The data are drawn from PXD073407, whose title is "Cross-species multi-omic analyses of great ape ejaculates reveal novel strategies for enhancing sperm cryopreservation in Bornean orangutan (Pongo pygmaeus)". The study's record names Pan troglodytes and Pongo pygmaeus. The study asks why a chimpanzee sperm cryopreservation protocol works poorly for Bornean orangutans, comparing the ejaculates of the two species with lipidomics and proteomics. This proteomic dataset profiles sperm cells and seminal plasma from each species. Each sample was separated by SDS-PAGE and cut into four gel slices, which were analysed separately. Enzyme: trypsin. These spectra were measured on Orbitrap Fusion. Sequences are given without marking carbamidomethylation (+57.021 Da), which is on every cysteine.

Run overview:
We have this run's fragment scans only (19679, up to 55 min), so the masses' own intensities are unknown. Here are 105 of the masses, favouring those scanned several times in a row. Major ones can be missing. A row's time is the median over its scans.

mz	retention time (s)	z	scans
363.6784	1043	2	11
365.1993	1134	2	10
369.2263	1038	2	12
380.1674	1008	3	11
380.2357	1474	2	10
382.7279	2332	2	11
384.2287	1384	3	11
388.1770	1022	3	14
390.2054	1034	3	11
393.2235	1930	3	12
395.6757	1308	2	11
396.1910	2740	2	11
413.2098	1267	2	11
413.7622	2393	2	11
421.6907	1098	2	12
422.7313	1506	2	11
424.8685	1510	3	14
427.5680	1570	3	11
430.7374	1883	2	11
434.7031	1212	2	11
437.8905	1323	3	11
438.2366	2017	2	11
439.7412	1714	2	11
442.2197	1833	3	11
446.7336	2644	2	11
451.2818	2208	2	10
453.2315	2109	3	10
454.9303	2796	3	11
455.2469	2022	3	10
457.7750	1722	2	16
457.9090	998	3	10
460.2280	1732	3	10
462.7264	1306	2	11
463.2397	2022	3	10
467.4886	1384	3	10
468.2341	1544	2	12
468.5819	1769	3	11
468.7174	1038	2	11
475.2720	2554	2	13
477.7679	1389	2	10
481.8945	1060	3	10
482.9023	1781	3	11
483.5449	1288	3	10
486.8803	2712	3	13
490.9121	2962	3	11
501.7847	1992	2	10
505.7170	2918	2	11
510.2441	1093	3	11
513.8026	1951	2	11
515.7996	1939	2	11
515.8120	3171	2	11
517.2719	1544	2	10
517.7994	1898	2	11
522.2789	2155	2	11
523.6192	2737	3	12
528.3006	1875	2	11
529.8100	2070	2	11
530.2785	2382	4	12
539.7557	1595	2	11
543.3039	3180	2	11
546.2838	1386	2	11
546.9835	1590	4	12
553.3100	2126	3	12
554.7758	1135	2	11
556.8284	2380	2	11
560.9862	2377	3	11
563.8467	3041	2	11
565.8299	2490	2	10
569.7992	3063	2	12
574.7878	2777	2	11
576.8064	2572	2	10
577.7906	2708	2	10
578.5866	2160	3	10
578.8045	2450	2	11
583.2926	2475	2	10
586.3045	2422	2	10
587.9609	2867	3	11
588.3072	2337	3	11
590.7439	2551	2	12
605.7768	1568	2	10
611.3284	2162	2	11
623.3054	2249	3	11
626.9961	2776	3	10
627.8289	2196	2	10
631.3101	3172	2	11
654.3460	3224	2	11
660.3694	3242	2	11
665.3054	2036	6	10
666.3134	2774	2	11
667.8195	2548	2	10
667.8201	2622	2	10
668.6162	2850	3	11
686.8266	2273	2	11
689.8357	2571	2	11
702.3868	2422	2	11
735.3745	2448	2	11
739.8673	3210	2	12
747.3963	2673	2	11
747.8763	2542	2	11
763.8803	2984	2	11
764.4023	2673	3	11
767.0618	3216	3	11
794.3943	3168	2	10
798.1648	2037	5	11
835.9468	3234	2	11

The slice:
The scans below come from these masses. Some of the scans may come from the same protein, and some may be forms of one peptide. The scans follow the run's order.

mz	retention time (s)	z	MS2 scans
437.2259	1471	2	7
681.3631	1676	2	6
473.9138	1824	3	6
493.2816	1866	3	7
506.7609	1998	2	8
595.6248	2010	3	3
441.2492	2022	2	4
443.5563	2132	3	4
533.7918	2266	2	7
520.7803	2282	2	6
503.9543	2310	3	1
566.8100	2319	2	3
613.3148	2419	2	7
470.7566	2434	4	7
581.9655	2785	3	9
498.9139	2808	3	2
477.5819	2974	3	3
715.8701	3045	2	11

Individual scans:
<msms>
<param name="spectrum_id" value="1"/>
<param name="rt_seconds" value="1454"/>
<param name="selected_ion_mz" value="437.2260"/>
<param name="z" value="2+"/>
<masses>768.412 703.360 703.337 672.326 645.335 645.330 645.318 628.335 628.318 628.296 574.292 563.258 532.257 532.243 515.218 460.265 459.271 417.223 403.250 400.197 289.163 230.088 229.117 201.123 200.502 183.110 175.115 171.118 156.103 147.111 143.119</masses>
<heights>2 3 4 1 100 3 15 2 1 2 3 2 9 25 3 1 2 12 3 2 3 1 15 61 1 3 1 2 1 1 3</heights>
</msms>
What each peak is: 201.123 = a2 | 229.117 = b2 | 289.163 = y2 | 400.197 = y3-17 | 417.223 = y3 | 515.218 = y4-17 | 532.243 = y4 | 628.296 = y5-17 | 645.330 = y5
Proposed peptide: DILDQNR
ID confidence: 95%

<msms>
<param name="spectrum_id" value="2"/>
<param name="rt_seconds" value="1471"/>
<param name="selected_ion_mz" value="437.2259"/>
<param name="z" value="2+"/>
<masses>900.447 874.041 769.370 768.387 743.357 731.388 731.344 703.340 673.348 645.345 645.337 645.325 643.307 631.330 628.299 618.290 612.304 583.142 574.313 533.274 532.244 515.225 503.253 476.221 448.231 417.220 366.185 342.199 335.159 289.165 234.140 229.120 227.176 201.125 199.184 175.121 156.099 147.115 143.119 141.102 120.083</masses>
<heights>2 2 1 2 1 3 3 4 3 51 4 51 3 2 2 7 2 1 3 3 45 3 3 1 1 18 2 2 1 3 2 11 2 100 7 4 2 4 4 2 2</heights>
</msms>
Same precursor as scan 1 and at about the same time. Shared peaks include that scan's b2, y2, y3, y4 and y5.
What each peak is: 175.121 = y1 | 199.184 = internal IL-28 | 201.125 = a2 | 227.176 = internal IL | 229.120 = b2 | 289.165 = y2 | 342.199 = b3 | 417.220 = y3 | 515.225 = y4-17 | 532.244 = y4 | 628.299 = y5-17 | 645.337 = y5
Proposed peptide: DILDQNR
ID confidence: 95%

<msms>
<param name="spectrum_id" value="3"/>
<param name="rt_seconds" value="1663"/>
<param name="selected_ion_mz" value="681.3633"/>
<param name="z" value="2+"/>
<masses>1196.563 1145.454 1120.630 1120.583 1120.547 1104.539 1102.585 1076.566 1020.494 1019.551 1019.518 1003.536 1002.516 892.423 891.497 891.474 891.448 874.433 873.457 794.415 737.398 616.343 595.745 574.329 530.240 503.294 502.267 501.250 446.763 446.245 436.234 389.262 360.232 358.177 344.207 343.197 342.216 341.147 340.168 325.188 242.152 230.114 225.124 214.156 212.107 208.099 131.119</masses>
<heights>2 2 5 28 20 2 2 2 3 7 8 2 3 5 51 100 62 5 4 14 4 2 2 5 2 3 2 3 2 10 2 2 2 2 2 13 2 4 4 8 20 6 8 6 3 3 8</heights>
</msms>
What each peak is: 214.156 = a2 | 225.124 = b2-17 | 230.114 = internal QT | 242.152 = b2 | 325.188 = b3-18 | 343.197 = b3 | 358.177 = internal QTQ | 446.245 = y8^2 | 503.294 = y4 | 574.329 = y5 | 737.398 = y6 | 794.415 = y7 | 873.457 = y8-18 | 874.433 = y8-17 | 891.474 = y8 | 1002.516 = y9-17 | 1019.518 = y9 | 1102.585 = y10-18 | 1120.583 = y10
Proposed peptide: IQTQPGYANTLR
ID confidence: 99%

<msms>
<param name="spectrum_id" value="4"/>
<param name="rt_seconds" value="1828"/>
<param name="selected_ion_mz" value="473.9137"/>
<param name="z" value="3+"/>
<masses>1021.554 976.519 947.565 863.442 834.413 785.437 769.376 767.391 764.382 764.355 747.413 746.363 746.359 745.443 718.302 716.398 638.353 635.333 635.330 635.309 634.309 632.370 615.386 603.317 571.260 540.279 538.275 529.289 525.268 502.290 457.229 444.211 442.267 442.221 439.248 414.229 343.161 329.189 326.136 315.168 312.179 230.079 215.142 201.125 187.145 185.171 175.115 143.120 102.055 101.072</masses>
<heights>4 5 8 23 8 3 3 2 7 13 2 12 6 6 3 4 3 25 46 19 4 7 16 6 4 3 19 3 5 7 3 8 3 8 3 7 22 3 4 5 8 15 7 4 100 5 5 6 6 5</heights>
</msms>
What each peak is: 102.055 = immonium E | 187.145 = a2 | 215.142 = b2 | 230.079 = internal ND | 312.179 = y2 | 343.161 = internal IND | 444.211 = b4 | 457.229 = internal DLVE | 538.275 = y4 | 635.330 = y5 | 638.353 = b6-18 | 746.359 = y6-18 | 767.391 = b7-18 | 863.442 = y7 | 976.519 = y8
Proposed peptide: TINDLVEPPEHR
ID confidence: 99%

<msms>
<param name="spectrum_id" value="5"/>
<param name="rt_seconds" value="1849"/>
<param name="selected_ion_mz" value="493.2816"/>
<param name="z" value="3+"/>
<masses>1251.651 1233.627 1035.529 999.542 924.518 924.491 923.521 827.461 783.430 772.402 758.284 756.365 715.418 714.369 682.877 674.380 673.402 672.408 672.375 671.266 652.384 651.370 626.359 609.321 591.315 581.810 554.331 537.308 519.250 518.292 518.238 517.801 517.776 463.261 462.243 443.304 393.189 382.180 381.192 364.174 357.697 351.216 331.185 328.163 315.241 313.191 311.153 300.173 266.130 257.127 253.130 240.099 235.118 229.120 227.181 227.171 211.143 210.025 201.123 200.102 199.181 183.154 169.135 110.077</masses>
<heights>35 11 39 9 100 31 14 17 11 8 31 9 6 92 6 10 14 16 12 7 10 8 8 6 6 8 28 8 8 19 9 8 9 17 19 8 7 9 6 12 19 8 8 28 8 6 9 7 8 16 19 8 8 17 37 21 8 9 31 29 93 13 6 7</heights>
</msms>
What each peak is: 199.181 = a2 | 200.102 = internal AQ | 211.143 = internal PL | 227.171 = b2 | 235.118 = y2-18 | 253.130 = y2 | 257.127 = internal QQ | 328.163 = internal AQQ | 381.192 = y3 | 518.238 = y4 | 537.308 = b5-17 | 554.331 = b5 | 651.370 = b6 | 682.877 = y12^2 | 714.369 = y6 | 827.461 = y7 | 924.518 = y8 | 1035.529 = y9-17 | 1251.651 = y11
Proposed peptide: LLAQQPLPVHQPH
ID confidence: 99%

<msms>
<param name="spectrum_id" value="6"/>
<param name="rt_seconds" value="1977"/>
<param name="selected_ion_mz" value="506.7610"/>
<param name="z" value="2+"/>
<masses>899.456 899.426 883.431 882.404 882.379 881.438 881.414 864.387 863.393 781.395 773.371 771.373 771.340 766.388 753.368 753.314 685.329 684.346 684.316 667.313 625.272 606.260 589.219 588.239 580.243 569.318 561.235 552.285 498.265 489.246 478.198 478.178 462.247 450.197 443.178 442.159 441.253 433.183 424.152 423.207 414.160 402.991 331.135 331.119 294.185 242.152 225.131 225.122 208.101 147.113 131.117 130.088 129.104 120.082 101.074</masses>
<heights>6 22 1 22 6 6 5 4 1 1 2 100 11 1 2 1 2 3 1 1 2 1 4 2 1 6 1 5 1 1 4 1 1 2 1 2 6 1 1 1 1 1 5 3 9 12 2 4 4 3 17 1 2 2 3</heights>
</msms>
What each peak is: 120.082 = immonium F | 129.104 = y1-18 | 130.088 = y1-17 | 147.113 = y1 | 225.122 = b2-17 | 242.152 = b2 | 294.185 = y2 | 423.207 = internal QFF | 441.253 = y3 | 478.198 = internal SDQF | 552.285 = y4-17 | 569.318 = y4 | 667.313 = y5-17 | 684.346 = y5 | 753.368 = y6-18 | 771.373 = y6 | 881.414 = y7-18 | 882.404 = y7-17 | 899.426 = y7
Proposed peptide: LQSDQFFK
ID confidence: 99%

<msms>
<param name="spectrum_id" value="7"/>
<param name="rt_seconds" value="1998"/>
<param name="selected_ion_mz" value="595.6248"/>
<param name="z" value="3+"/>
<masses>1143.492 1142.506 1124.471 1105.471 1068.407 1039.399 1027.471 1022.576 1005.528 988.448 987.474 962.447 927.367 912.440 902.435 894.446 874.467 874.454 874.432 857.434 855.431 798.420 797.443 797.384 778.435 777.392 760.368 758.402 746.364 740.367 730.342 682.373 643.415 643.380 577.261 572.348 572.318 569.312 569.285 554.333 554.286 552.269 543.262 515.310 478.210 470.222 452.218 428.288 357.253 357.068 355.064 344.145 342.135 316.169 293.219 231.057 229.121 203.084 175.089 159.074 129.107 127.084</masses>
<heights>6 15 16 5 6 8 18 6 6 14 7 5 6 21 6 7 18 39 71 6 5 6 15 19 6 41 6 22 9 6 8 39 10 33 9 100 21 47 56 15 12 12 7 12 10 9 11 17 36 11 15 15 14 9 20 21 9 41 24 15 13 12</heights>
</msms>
What each peak is: 229.121 = internal LD | 344.145 = internal EDV | 357.253 = y3 | 428.288 = y4 | 452.218 = b4-18 | 470.222 = b4 | 515.310 = y5 | 552.269 = b5-17 | 554.286 = internal PEDVL | 554.333 = y6-18 | 569.285 = b5 | 572.348 = y6 | 643.380 = y7 | 682.373 = b6 | 758.402 = y8 | 855.431 = y9-18 | 912.440 = b8 | 988.448 = y10 | 1027.471 = b9 | 1124.471 = b10-18 | 1142.506 = b10
Proposed peptide: KPEDVLDDDDAGSAPLK
ID confidence: 99%

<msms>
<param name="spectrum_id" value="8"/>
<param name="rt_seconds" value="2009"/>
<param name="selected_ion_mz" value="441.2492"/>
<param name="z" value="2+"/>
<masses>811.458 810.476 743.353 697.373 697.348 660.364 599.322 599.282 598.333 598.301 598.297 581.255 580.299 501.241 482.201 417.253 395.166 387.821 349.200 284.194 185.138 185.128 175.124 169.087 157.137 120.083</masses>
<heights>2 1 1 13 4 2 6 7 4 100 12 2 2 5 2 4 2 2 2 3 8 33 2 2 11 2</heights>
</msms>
What each peak is: 157.137 = a2 | 185.128 = b2 | 284.194 = b3 | 501.241 = y3 | 598.297 = y4 | 697.373 = y5
Proposed peptide: ALVPYYR
ID confidence: 95%

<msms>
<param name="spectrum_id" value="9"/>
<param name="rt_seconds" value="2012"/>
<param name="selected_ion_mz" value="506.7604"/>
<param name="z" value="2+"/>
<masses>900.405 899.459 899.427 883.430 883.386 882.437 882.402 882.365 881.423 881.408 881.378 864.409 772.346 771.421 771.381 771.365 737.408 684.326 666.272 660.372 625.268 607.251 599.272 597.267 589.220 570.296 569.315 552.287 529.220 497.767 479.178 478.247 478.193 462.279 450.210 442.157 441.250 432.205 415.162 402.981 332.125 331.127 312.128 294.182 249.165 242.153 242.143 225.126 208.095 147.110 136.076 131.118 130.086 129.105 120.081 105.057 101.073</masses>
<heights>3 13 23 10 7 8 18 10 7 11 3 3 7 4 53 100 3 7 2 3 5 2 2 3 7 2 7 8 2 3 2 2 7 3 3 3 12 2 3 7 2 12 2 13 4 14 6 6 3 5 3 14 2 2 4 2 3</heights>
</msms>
Same precursor as scan 6. The peaks in common include scan 6's b2, y2, y3, y4, y6 and y7.
What each peak is: 120.081 = immonium F | 130.086 = y1-17 | 225.126 = b2-17 | 242.153 = b2 | 294.182 = y2 | 331.127 = internal QSD | 441.250 = y3 | 450.210 = y7^2 | 478.193 = internal SDQF | 552.287 = y4-17 | 569.315 = y4 | 684.326 = y5 | 771.365 = y6 | 881.408 = y7-18 | 882.402 = y7-17 | 899.427 = y7
Proposed peptide: LQSDQFFK
ID confidence: 99%

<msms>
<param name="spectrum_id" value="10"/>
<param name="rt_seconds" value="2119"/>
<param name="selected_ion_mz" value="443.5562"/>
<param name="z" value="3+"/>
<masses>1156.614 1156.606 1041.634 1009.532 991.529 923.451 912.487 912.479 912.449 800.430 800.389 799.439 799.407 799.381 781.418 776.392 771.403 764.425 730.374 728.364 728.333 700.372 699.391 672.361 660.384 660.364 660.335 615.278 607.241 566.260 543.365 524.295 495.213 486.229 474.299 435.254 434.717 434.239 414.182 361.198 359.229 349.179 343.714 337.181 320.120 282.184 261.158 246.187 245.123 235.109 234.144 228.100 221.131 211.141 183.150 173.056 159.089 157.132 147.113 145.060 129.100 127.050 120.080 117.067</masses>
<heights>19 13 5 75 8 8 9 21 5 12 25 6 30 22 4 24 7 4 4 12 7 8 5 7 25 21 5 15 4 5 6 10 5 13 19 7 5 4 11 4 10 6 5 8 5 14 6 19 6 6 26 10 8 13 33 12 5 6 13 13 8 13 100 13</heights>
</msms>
What each peak is: 120.080 = immonium F | 145.060 = a2 | 147.113 = y1 | 173.056 = b2 | 234.144 = y2 | 235.109 = y4-17^2 | 320.120 = b3 | 337.181 = y9^3 | 486.229 = y4 | 615.278 = y5 | 728.364 = y6 | 799.407 = y7 | 912.479 = y8 | 991.529 = y9-18 | 1009.532 = y9 | 1156.606 = y10
Proposed peptide: GDFPIALEHDSK
ID confidence: 99%

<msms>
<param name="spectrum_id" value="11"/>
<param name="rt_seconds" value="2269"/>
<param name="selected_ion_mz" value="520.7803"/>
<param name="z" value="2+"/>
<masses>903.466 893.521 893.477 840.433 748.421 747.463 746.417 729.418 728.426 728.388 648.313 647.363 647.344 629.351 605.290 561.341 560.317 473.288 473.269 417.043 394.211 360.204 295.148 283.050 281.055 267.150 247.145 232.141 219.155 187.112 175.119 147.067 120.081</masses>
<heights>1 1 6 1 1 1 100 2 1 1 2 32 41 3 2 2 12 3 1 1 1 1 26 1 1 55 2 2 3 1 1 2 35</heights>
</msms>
What each peak is: 120.081 = immonium F | 175.119 = y1 | 232.141 = y2 | 247.145 = internal FV | 267.150 = a2 | 295.148 = b2 | 360.204 = y3 | 394.211 = b3 | 473.288 = y4 | 560.317 = y5 | 647.344 = y6 | 746.417 = y7 | 893.477 = y8
Proposed peptide: FFVSSLQGR
ID confidence: 99%

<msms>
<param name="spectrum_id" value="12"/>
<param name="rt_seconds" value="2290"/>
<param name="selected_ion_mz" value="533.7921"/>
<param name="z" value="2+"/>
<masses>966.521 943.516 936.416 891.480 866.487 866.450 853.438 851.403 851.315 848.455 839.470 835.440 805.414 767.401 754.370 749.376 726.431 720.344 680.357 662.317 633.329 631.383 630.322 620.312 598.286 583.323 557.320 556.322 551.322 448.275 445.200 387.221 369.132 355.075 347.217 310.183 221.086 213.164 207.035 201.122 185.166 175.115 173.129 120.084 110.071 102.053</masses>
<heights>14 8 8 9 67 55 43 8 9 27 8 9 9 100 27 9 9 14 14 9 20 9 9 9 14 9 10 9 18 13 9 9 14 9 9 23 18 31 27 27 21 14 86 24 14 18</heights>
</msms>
What each peak is: 102.053 = immonium E | 120.084 = immonium F | 173.129 = a2 | 201.122 = b2 | 387.221 = b4 | 551.322 = y5 | 680.357 = y6 | 720.344 = b7 | 749.376 = y7-18 | 767.401 = y7 | 848.455 = y8-18 | 866.450 = y8
Proposed peptide: SLVSEGFTVK
ID confidence: 99%

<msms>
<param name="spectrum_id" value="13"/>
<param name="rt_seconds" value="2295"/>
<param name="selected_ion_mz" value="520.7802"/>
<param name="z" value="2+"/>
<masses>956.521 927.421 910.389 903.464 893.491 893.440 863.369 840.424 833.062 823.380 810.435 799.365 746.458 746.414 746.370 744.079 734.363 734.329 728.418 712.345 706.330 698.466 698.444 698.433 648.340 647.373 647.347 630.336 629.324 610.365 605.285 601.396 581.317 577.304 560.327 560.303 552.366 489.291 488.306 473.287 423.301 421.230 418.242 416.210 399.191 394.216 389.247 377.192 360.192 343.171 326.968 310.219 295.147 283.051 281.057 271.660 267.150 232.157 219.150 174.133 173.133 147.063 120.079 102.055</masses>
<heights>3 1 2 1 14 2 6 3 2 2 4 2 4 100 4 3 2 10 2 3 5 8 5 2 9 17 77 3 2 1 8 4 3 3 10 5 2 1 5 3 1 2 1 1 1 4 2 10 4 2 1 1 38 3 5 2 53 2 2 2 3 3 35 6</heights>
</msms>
The same precursor as scan 11 and at about the same time. The peaks in common include scan 11's b2, b3, y4, y5, y6, y7 and y8.
What each peak is: 120.079 = immonium F | 267.150 = a2 | 271.660 = y5-18^2 | 295.147 = b2 | 343.171 = y3-17 | 394.216 = b3 | 473.287 = y4 | 560.327 = y5 | 630.336 = y6-17 | 647.347 = y6 | 728.418 = y7-18 | 746.414 = y7 | 893.491 = y8
Proposed peptide: FFVSSLQGR
ID confidence: 99%

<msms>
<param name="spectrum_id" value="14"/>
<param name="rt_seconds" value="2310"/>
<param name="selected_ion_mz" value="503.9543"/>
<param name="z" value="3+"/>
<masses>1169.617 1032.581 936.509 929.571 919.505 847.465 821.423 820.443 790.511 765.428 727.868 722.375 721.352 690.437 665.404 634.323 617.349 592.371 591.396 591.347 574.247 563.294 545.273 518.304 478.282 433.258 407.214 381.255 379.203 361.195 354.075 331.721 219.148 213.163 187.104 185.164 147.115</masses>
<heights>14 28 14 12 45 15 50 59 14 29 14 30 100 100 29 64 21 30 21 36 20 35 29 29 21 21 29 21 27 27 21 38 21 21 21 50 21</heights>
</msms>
What each peak is: 147.115 = y1 | 185.164 = a2 | 187.104 = y2-17 | 213.163 = b2 | 478.282 = b4 | 545.273 = y5-18 | 563.294 = y5 | 634.323 = y6 | 690.437 = b6 | 721.352 = y7 | 820.443 = y8 | 919.505 = y9 | 929.571 = b9-18 | 1032.581 = y10 | 1169.617 = y11
Proposed peptide: VLQHLVVSAEMVGK
ID confidence: 99%

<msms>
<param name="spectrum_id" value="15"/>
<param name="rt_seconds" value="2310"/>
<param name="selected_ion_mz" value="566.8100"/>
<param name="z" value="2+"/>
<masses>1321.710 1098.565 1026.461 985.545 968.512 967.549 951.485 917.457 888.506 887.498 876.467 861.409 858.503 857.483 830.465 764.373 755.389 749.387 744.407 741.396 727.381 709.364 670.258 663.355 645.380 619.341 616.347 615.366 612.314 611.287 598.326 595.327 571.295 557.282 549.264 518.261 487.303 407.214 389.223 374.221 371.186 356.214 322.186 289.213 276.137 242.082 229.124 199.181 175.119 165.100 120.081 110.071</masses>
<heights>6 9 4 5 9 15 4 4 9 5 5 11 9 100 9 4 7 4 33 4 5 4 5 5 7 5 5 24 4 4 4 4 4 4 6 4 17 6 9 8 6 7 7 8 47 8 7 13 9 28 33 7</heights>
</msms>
What each peak is: 120.081 = immonium F | 175.119 = y1 | 276.137 = b2 | 374.221 = y3 | 389.223 = b3 | 487.303 = y4 | 518.261 = b4 | 598.326 = y5-17 | 615.366 = y5 | 727.381 = y6-17 | 741.396 = b6-18 | 744.407 = y6 | 857.483 = y7 | 967.549 = y8-18 | 968.512 = y8-17 | 985.545 = y8
Proposed peptide: FQLEQLQAR
ID confidence: 99%

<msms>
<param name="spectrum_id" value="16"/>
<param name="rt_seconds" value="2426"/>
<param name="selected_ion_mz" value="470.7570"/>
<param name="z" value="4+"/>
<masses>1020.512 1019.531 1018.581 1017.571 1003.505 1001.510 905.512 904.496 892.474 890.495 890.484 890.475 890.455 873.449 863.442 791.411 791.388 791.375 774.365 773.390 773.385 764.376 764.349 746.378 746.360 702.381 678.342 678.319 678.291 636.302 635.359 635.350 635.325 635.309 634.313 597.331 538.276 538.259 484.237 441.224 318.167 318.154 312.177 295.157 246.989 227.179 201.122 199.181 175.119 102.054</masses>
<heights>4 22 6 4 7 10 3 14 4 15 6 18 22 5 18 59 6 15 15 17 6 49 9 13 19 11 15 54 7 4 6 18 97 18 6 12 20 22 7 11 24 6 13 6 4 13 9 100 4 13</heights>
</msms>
Against scan 4, this peptide measures about 460.28 Da heavier. Recurring here: that scan's y2, y4, y5 and y7. Shifted by that mass: that scan's b4 to 904.496 (b8 here).
What each peak is: 175.119 = y1 | 199.181 = a2 | 227.179 = b2 | 295.157 = y2-17 | 312.177 = y2 | 318.167 = y5^2 | 441.224 = y3 | 538.276 = y4 | 635.325 = y5 | 746.360 = y6-18 | 764.376 = y6 | 863.442 = y7 | 904.496 = b8 | 1017.571 = b9
Proposed peptide: LIPHTINDLVEPPEHR
ID confidence: 99%

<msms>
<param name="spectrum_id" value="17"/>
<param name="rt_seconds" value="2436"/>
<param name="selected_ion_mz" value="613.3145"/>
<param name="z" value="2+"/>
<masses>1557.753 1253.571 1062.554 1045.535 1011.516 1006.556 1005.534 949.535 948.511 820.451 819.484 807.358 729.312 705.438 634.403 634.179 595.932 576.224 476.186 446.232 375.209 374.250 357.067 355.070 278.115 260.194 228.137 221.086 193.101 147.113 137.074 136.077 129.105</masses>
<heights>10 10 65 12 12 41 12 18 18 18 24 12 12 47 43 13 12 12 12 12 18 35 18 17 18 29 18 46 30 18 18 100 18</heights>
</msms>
What each peak is: 136.077 = immonium Y | 147.113 = y1 | 193.101 = a2 | 228.137 = internal IN | 260.194 = y2 | 278.115 = b3 | 634.403 = y5 | 705.438 = y6 | 819.484 = y7 | 948.511 = y8 | 1005.534 = y9 | 1045.535 = y10-17 | 1062.554 = y10
Proposed peptide: YGGENAFINIK
ID confidence: 99%

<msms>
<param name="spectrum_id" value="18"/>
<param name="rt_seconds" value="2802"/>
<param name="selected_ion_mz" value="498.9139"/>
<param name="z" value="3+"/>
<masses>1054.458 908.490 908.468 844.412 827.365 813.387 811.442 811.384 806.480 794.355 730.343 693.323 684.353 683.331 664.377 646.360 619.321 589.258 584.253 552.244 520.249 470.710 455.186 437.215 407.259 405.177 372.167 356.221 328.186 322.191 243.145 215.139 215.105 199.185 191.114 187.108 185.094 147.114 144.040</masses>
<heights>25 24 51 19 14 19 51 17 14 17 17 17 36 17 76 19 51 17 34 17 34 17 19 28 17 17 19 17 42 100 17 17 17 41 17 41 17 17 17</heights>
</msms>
What each peak is: 187.108 = a2 | 215.105 = b2 | 322.191 = y2 | 328.186 = b3 | 356.221 = internal IIE | 437.215 = y3 | 584.253 = y4 | 619.321 = y5-64 | 683.331 = y5 | 684.353 = b6 | 794.355 = y6-17 | 811.384 = y6 | 1054.458 = y8
Proposed peptide: VDIIENQVM[Oxidation]DFR
ID confidence: 99%

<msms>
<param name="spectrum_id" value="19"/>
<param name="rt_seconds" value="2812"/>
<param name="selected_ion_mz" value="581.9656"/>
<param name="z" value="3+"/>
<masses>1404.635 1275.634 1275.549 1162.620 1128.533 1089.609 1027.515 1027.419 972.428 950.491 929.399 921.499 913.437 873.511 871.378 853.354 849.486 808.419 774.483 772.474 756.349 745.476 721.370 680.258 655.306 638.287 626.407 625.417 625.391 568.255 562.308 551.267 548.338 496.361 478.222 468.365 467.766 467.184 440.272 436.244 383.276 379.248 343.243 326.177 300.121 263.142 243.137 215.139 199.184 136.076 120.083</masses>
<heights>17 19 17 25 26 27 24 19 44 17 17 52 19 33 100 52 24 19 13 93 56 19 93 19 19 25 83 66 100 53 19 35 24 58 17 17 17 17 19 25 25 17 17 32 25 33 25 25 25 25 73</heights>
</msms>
What each peak is: 120.083 = immonium F | 136.076 = immonium Y | 383.276 = b3 | 468.365 = a4 | 496.361 = b4 | 568.255 = y4 | 625.391 = b5 | 655.306 = y5 | 756.349 = y6 | 772.474 = b6 | 853.354 = y7-18 | 871.378 = y7 | 873.511 = b7 | 972.428 = y8 | 1089.609 = b9
Proposed peptide: RLLLEFTDTSYEEK
ID confidence: 99%

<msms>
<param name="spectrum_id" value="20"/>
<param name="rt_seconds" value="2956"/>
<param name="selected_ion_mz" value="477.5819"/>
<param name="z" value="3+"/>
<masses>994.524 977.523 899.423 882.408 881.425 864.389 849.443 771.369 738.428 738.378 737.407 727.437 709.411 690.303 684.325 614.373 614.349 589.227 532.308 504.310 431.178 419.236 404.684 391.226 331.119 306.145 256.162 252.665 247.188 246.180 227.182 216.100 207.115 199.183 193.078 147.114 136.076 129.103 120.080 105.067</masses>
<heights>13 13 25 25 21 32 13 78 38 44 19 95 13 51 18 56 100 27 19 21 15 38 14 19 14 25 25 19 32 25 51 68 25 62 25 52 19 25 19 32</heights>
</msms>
Compared with scan 6, the neutral mass is about 418.22 Da heavier. Shared peaks include scan 6's y1, y6 and y7.
What each peak is: 120.080 = immonium F | 129.103 = y1-18 | 136.076 = immonium Y | 147.114 = y1 | 256.162 = b3 | 306.145 = internal AAY | 419.236 = b4 | 532.308 = b5 | 684.325 = y5 | 771.369 = y6 | 881.425 = y7-18 | 882.408 = y7-17 | 899.423 = y7
Proposed peptide: IAAYLQSDQFFK
ID confidence: 99%

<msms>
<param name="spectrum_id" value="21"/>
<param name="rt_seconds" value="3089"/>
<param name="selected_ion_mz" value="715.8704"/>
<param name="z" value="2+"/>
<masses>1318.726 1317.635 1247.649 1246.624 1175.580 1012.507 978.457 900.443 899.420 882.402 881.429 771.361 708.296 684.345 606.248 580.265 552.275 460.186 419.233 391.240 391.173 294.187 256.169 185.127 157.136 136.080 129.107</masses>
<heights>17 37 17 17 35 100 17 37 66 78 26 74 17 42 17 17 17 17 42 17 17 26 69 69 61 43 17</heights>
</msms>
The same neutral mass as scan 20, in a different charge state, but 2 min later. Recurring here: that scan's b3, b4, y6 and y7.
What each peak is: 157.136 = a2 | 185.127 = b2 | 256.169 = b3 | 294.187 = y2 | 419.233 = b4 | 552.275 = y4-17 | 684.345 = y5 | 771.361 = y6 | 881.429 = y7-18 | 882.402 = y7-17 | 899.420 = y7 | 1012.507 = y8 | 1175.580 = y9 | 1246.624 = y10 | 1317.635 = y11
Proposed peptide: IAAYLQSDQFFK
ID confidence: 99%

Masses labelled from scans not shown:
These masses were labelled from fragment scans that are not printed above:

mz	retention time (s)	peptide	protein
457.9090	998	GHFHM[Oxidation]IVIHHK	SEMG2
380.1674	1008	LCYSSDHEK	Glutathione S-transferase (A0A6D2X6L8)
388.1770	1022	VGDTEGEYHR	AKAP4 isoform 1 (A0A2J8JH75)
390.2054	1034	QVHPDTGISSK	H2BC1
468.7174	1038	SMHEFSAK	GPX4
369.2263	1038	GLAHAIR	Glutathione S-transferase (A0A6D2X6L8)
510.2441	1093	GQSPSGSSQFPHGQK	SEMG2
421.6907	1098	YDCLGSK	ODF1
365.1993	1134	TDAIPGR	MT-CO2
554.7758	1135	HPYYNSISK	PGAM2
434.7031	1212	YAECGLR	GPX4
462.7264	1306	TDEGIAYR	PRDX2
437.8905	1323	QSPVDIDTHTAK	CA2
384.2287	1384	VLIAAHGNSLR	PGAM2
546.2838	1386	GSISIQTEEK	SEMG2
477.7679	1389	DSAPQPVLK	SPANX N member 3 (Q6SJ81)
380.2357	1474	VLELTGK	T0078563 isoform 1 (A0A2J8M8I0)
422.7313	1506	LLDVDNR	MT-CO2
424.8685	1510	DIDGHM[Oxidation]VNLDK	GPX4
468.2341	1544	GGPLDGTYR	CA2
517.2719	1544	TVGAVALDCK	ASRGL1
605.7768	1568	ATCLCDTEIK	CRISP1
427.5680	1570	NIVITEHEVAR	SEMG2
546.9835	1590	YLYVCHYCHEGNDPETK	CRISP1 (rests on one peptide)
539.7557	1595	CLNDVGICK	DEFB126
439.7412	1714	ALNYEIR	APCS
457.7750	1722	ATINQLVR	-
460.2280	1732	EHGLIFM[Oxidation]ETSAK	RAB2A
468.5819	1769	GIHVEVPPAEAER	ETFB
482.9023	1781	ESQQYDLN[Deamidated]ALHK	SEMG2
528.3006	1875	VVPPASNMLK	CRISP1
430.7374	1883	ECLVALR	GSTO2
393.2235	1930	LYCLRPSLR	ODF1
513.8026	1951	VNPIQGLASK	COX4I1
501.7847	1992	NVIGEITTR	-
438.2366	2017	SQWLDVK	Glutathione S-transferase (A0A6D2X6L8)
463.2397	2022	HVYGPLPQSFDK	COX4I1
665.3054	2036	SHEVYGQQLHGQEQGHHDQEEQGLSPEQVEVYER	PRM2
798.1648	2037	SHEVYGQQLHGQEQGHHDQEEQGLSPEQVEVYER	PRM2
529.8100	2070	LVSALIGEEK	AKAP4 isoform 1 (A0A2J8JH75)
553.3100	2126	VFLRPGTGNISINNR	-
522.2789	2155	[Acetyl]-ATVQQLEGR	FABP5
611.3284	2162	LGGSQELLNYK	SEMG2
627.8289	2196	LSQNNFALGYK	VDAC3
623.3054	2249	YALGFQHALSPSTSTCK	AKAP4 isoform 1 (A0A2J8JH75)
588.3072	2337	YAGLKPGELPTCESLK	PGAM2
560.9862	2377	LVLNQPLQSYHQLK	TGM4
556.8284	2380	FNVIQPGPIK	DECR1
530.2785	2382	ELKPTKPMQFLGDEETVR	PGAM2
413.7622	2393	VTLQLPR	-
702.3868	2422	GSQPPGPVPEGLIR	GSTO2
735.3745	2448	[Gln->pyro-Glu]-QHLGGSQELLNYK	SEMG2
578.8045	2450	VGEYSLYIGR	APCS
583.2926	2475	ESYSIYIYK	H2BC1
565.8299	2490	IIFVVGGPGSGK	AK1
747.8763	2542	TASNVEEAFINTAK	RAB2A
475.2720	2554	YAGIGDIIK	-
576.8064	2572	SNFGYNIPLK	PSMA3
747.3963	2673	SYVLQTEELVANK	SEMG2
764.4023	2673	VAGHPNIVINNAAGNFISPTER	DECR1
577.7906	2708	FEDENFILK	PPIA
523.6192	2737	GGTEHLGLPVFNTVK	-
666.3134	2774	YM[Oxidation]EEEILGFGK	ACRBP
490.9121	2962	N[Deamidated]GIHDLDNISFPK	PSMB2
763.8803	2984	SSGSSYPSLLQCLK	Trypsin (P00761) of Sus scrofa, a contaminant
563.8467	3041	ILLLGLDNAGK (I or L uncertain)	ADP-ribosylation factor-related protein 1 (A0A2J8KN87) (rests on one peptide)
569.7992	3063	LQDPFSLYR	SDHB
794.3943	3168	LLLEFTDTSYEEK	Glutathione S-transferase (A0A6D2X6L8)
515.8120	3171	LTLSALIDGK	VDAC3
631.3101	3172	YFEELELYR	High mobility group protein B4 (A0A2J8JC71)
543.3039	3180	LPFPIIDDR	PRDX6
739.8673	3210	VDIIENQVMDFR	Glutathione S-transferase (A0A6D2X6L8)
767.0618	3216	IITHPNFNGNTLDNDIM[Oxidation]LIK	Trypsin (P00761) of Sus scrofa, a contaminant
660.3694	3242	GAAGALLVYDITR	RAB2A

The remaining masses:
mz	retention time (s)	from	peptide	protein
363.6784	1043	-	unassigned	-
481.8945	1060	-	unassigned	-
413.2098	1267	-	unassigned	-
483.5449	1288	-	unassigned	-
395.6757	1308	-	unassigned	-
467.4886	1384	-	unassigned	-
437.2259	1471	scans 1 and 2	DILDQNR	Glutathione S-transferase (A0A6D2X6L8)
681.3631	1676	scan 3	IQTQPGYANTLR	SLC25A3
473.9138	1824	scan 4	TINDLVEPPEHR	RNASE9
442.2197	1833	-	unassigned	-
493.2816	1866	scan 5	LLAQQPLPVHQPH	PACRG
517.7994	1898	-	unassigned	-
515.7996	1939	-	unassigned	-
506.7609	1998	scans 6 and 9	LQSDQFFK	Glutathione S-transferase (A0A6D2X6L8)
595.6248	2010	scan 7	KPEDVLDDDDAGSAPLK	Basigin (A0A2J8QUV0)
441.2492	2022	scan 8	ALVPYYR	PACRG
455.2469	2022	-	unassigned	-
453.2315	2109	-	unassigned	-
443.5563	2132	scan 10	GDFPIALEHDSK	PACRG
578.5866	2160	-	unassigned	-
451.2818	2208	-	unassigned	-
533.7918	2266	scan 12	SLVSEGFTVK	PACRG
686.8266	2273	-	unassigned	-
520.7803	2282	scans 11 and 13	FFVSSLQGR	Basigin (A0A2J8QUV0)
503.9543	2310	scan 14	VLQHLVVSAEMVGK	PACRG
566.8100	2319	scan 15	FQLEQLQAR	IZUMO2 isoform 2 (A0A2J8J159)
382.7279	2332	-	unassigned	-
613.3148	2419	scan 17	YGGENAFINIK	PACRG
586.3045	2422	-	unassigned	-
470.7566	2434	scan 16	LIPHTINDLVEPPEHR	RNASE9
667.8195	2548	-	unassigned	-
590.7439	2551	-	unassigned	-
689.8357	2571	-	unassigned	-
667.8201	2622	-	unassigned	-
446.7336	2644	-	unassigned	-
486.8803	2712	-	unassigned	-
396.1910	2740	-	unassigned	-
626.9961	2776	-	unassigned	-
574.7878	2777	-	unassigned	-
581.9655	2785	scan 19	RLLLEFTDTSYEEK	Glutathione S-transferase (A0A6D2X6L8)
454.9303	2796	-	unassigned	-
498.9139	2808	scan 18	VDIIENQVM[Oxidation]DFR	Glutathione S-transferase (A0A6D2X6L8)
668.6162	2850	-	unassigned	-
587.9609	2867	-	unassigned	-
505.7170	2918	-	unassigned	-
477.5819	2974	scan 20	IAAYLQSDQFFK	Glutathione S-transferase (A0A6D2X6L8)
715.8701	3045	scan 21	IAAYLQSDQFFK	Glutathione S-transferase (A0A6D2X6L8)
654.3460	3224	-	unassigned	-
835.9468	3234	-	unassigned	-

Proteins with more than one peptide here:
- Scans 1, 2, 6, 9, 18, 19, 20 and 21: 5 peptides of Glutathione S-transferase (CK820_G0043735, A0A6D2X6L8, Pan troglodytes). These scans cover residues 22-35, 101-112, 166-172 and 198-209 of its 225 residues.
- Scans 4 and 16: 2 peptides of Inactive ribonuclease-like protein 9 (RNASE9, Q7YRH4, Pongo pygmaeus). These scans cover residues 176-191 of its 204 residues.
- Scans 5, 8, 10, 12, 14 and 17: 6 peptides of PACRG isoform 1 (PACRG, A0A6D2X7E6, Pan troglodytes). These scans cover residues 23-45, 79-90, 171-191 and 274-284 of its 296 residues.
- Scans 7, 11 and 13: 2 peptides of Basigin (CK820_G0013722, A0A2J8QUV0, Pan troglodytes). These scans cover residues 274-282 and 350-366 of its 385 residues.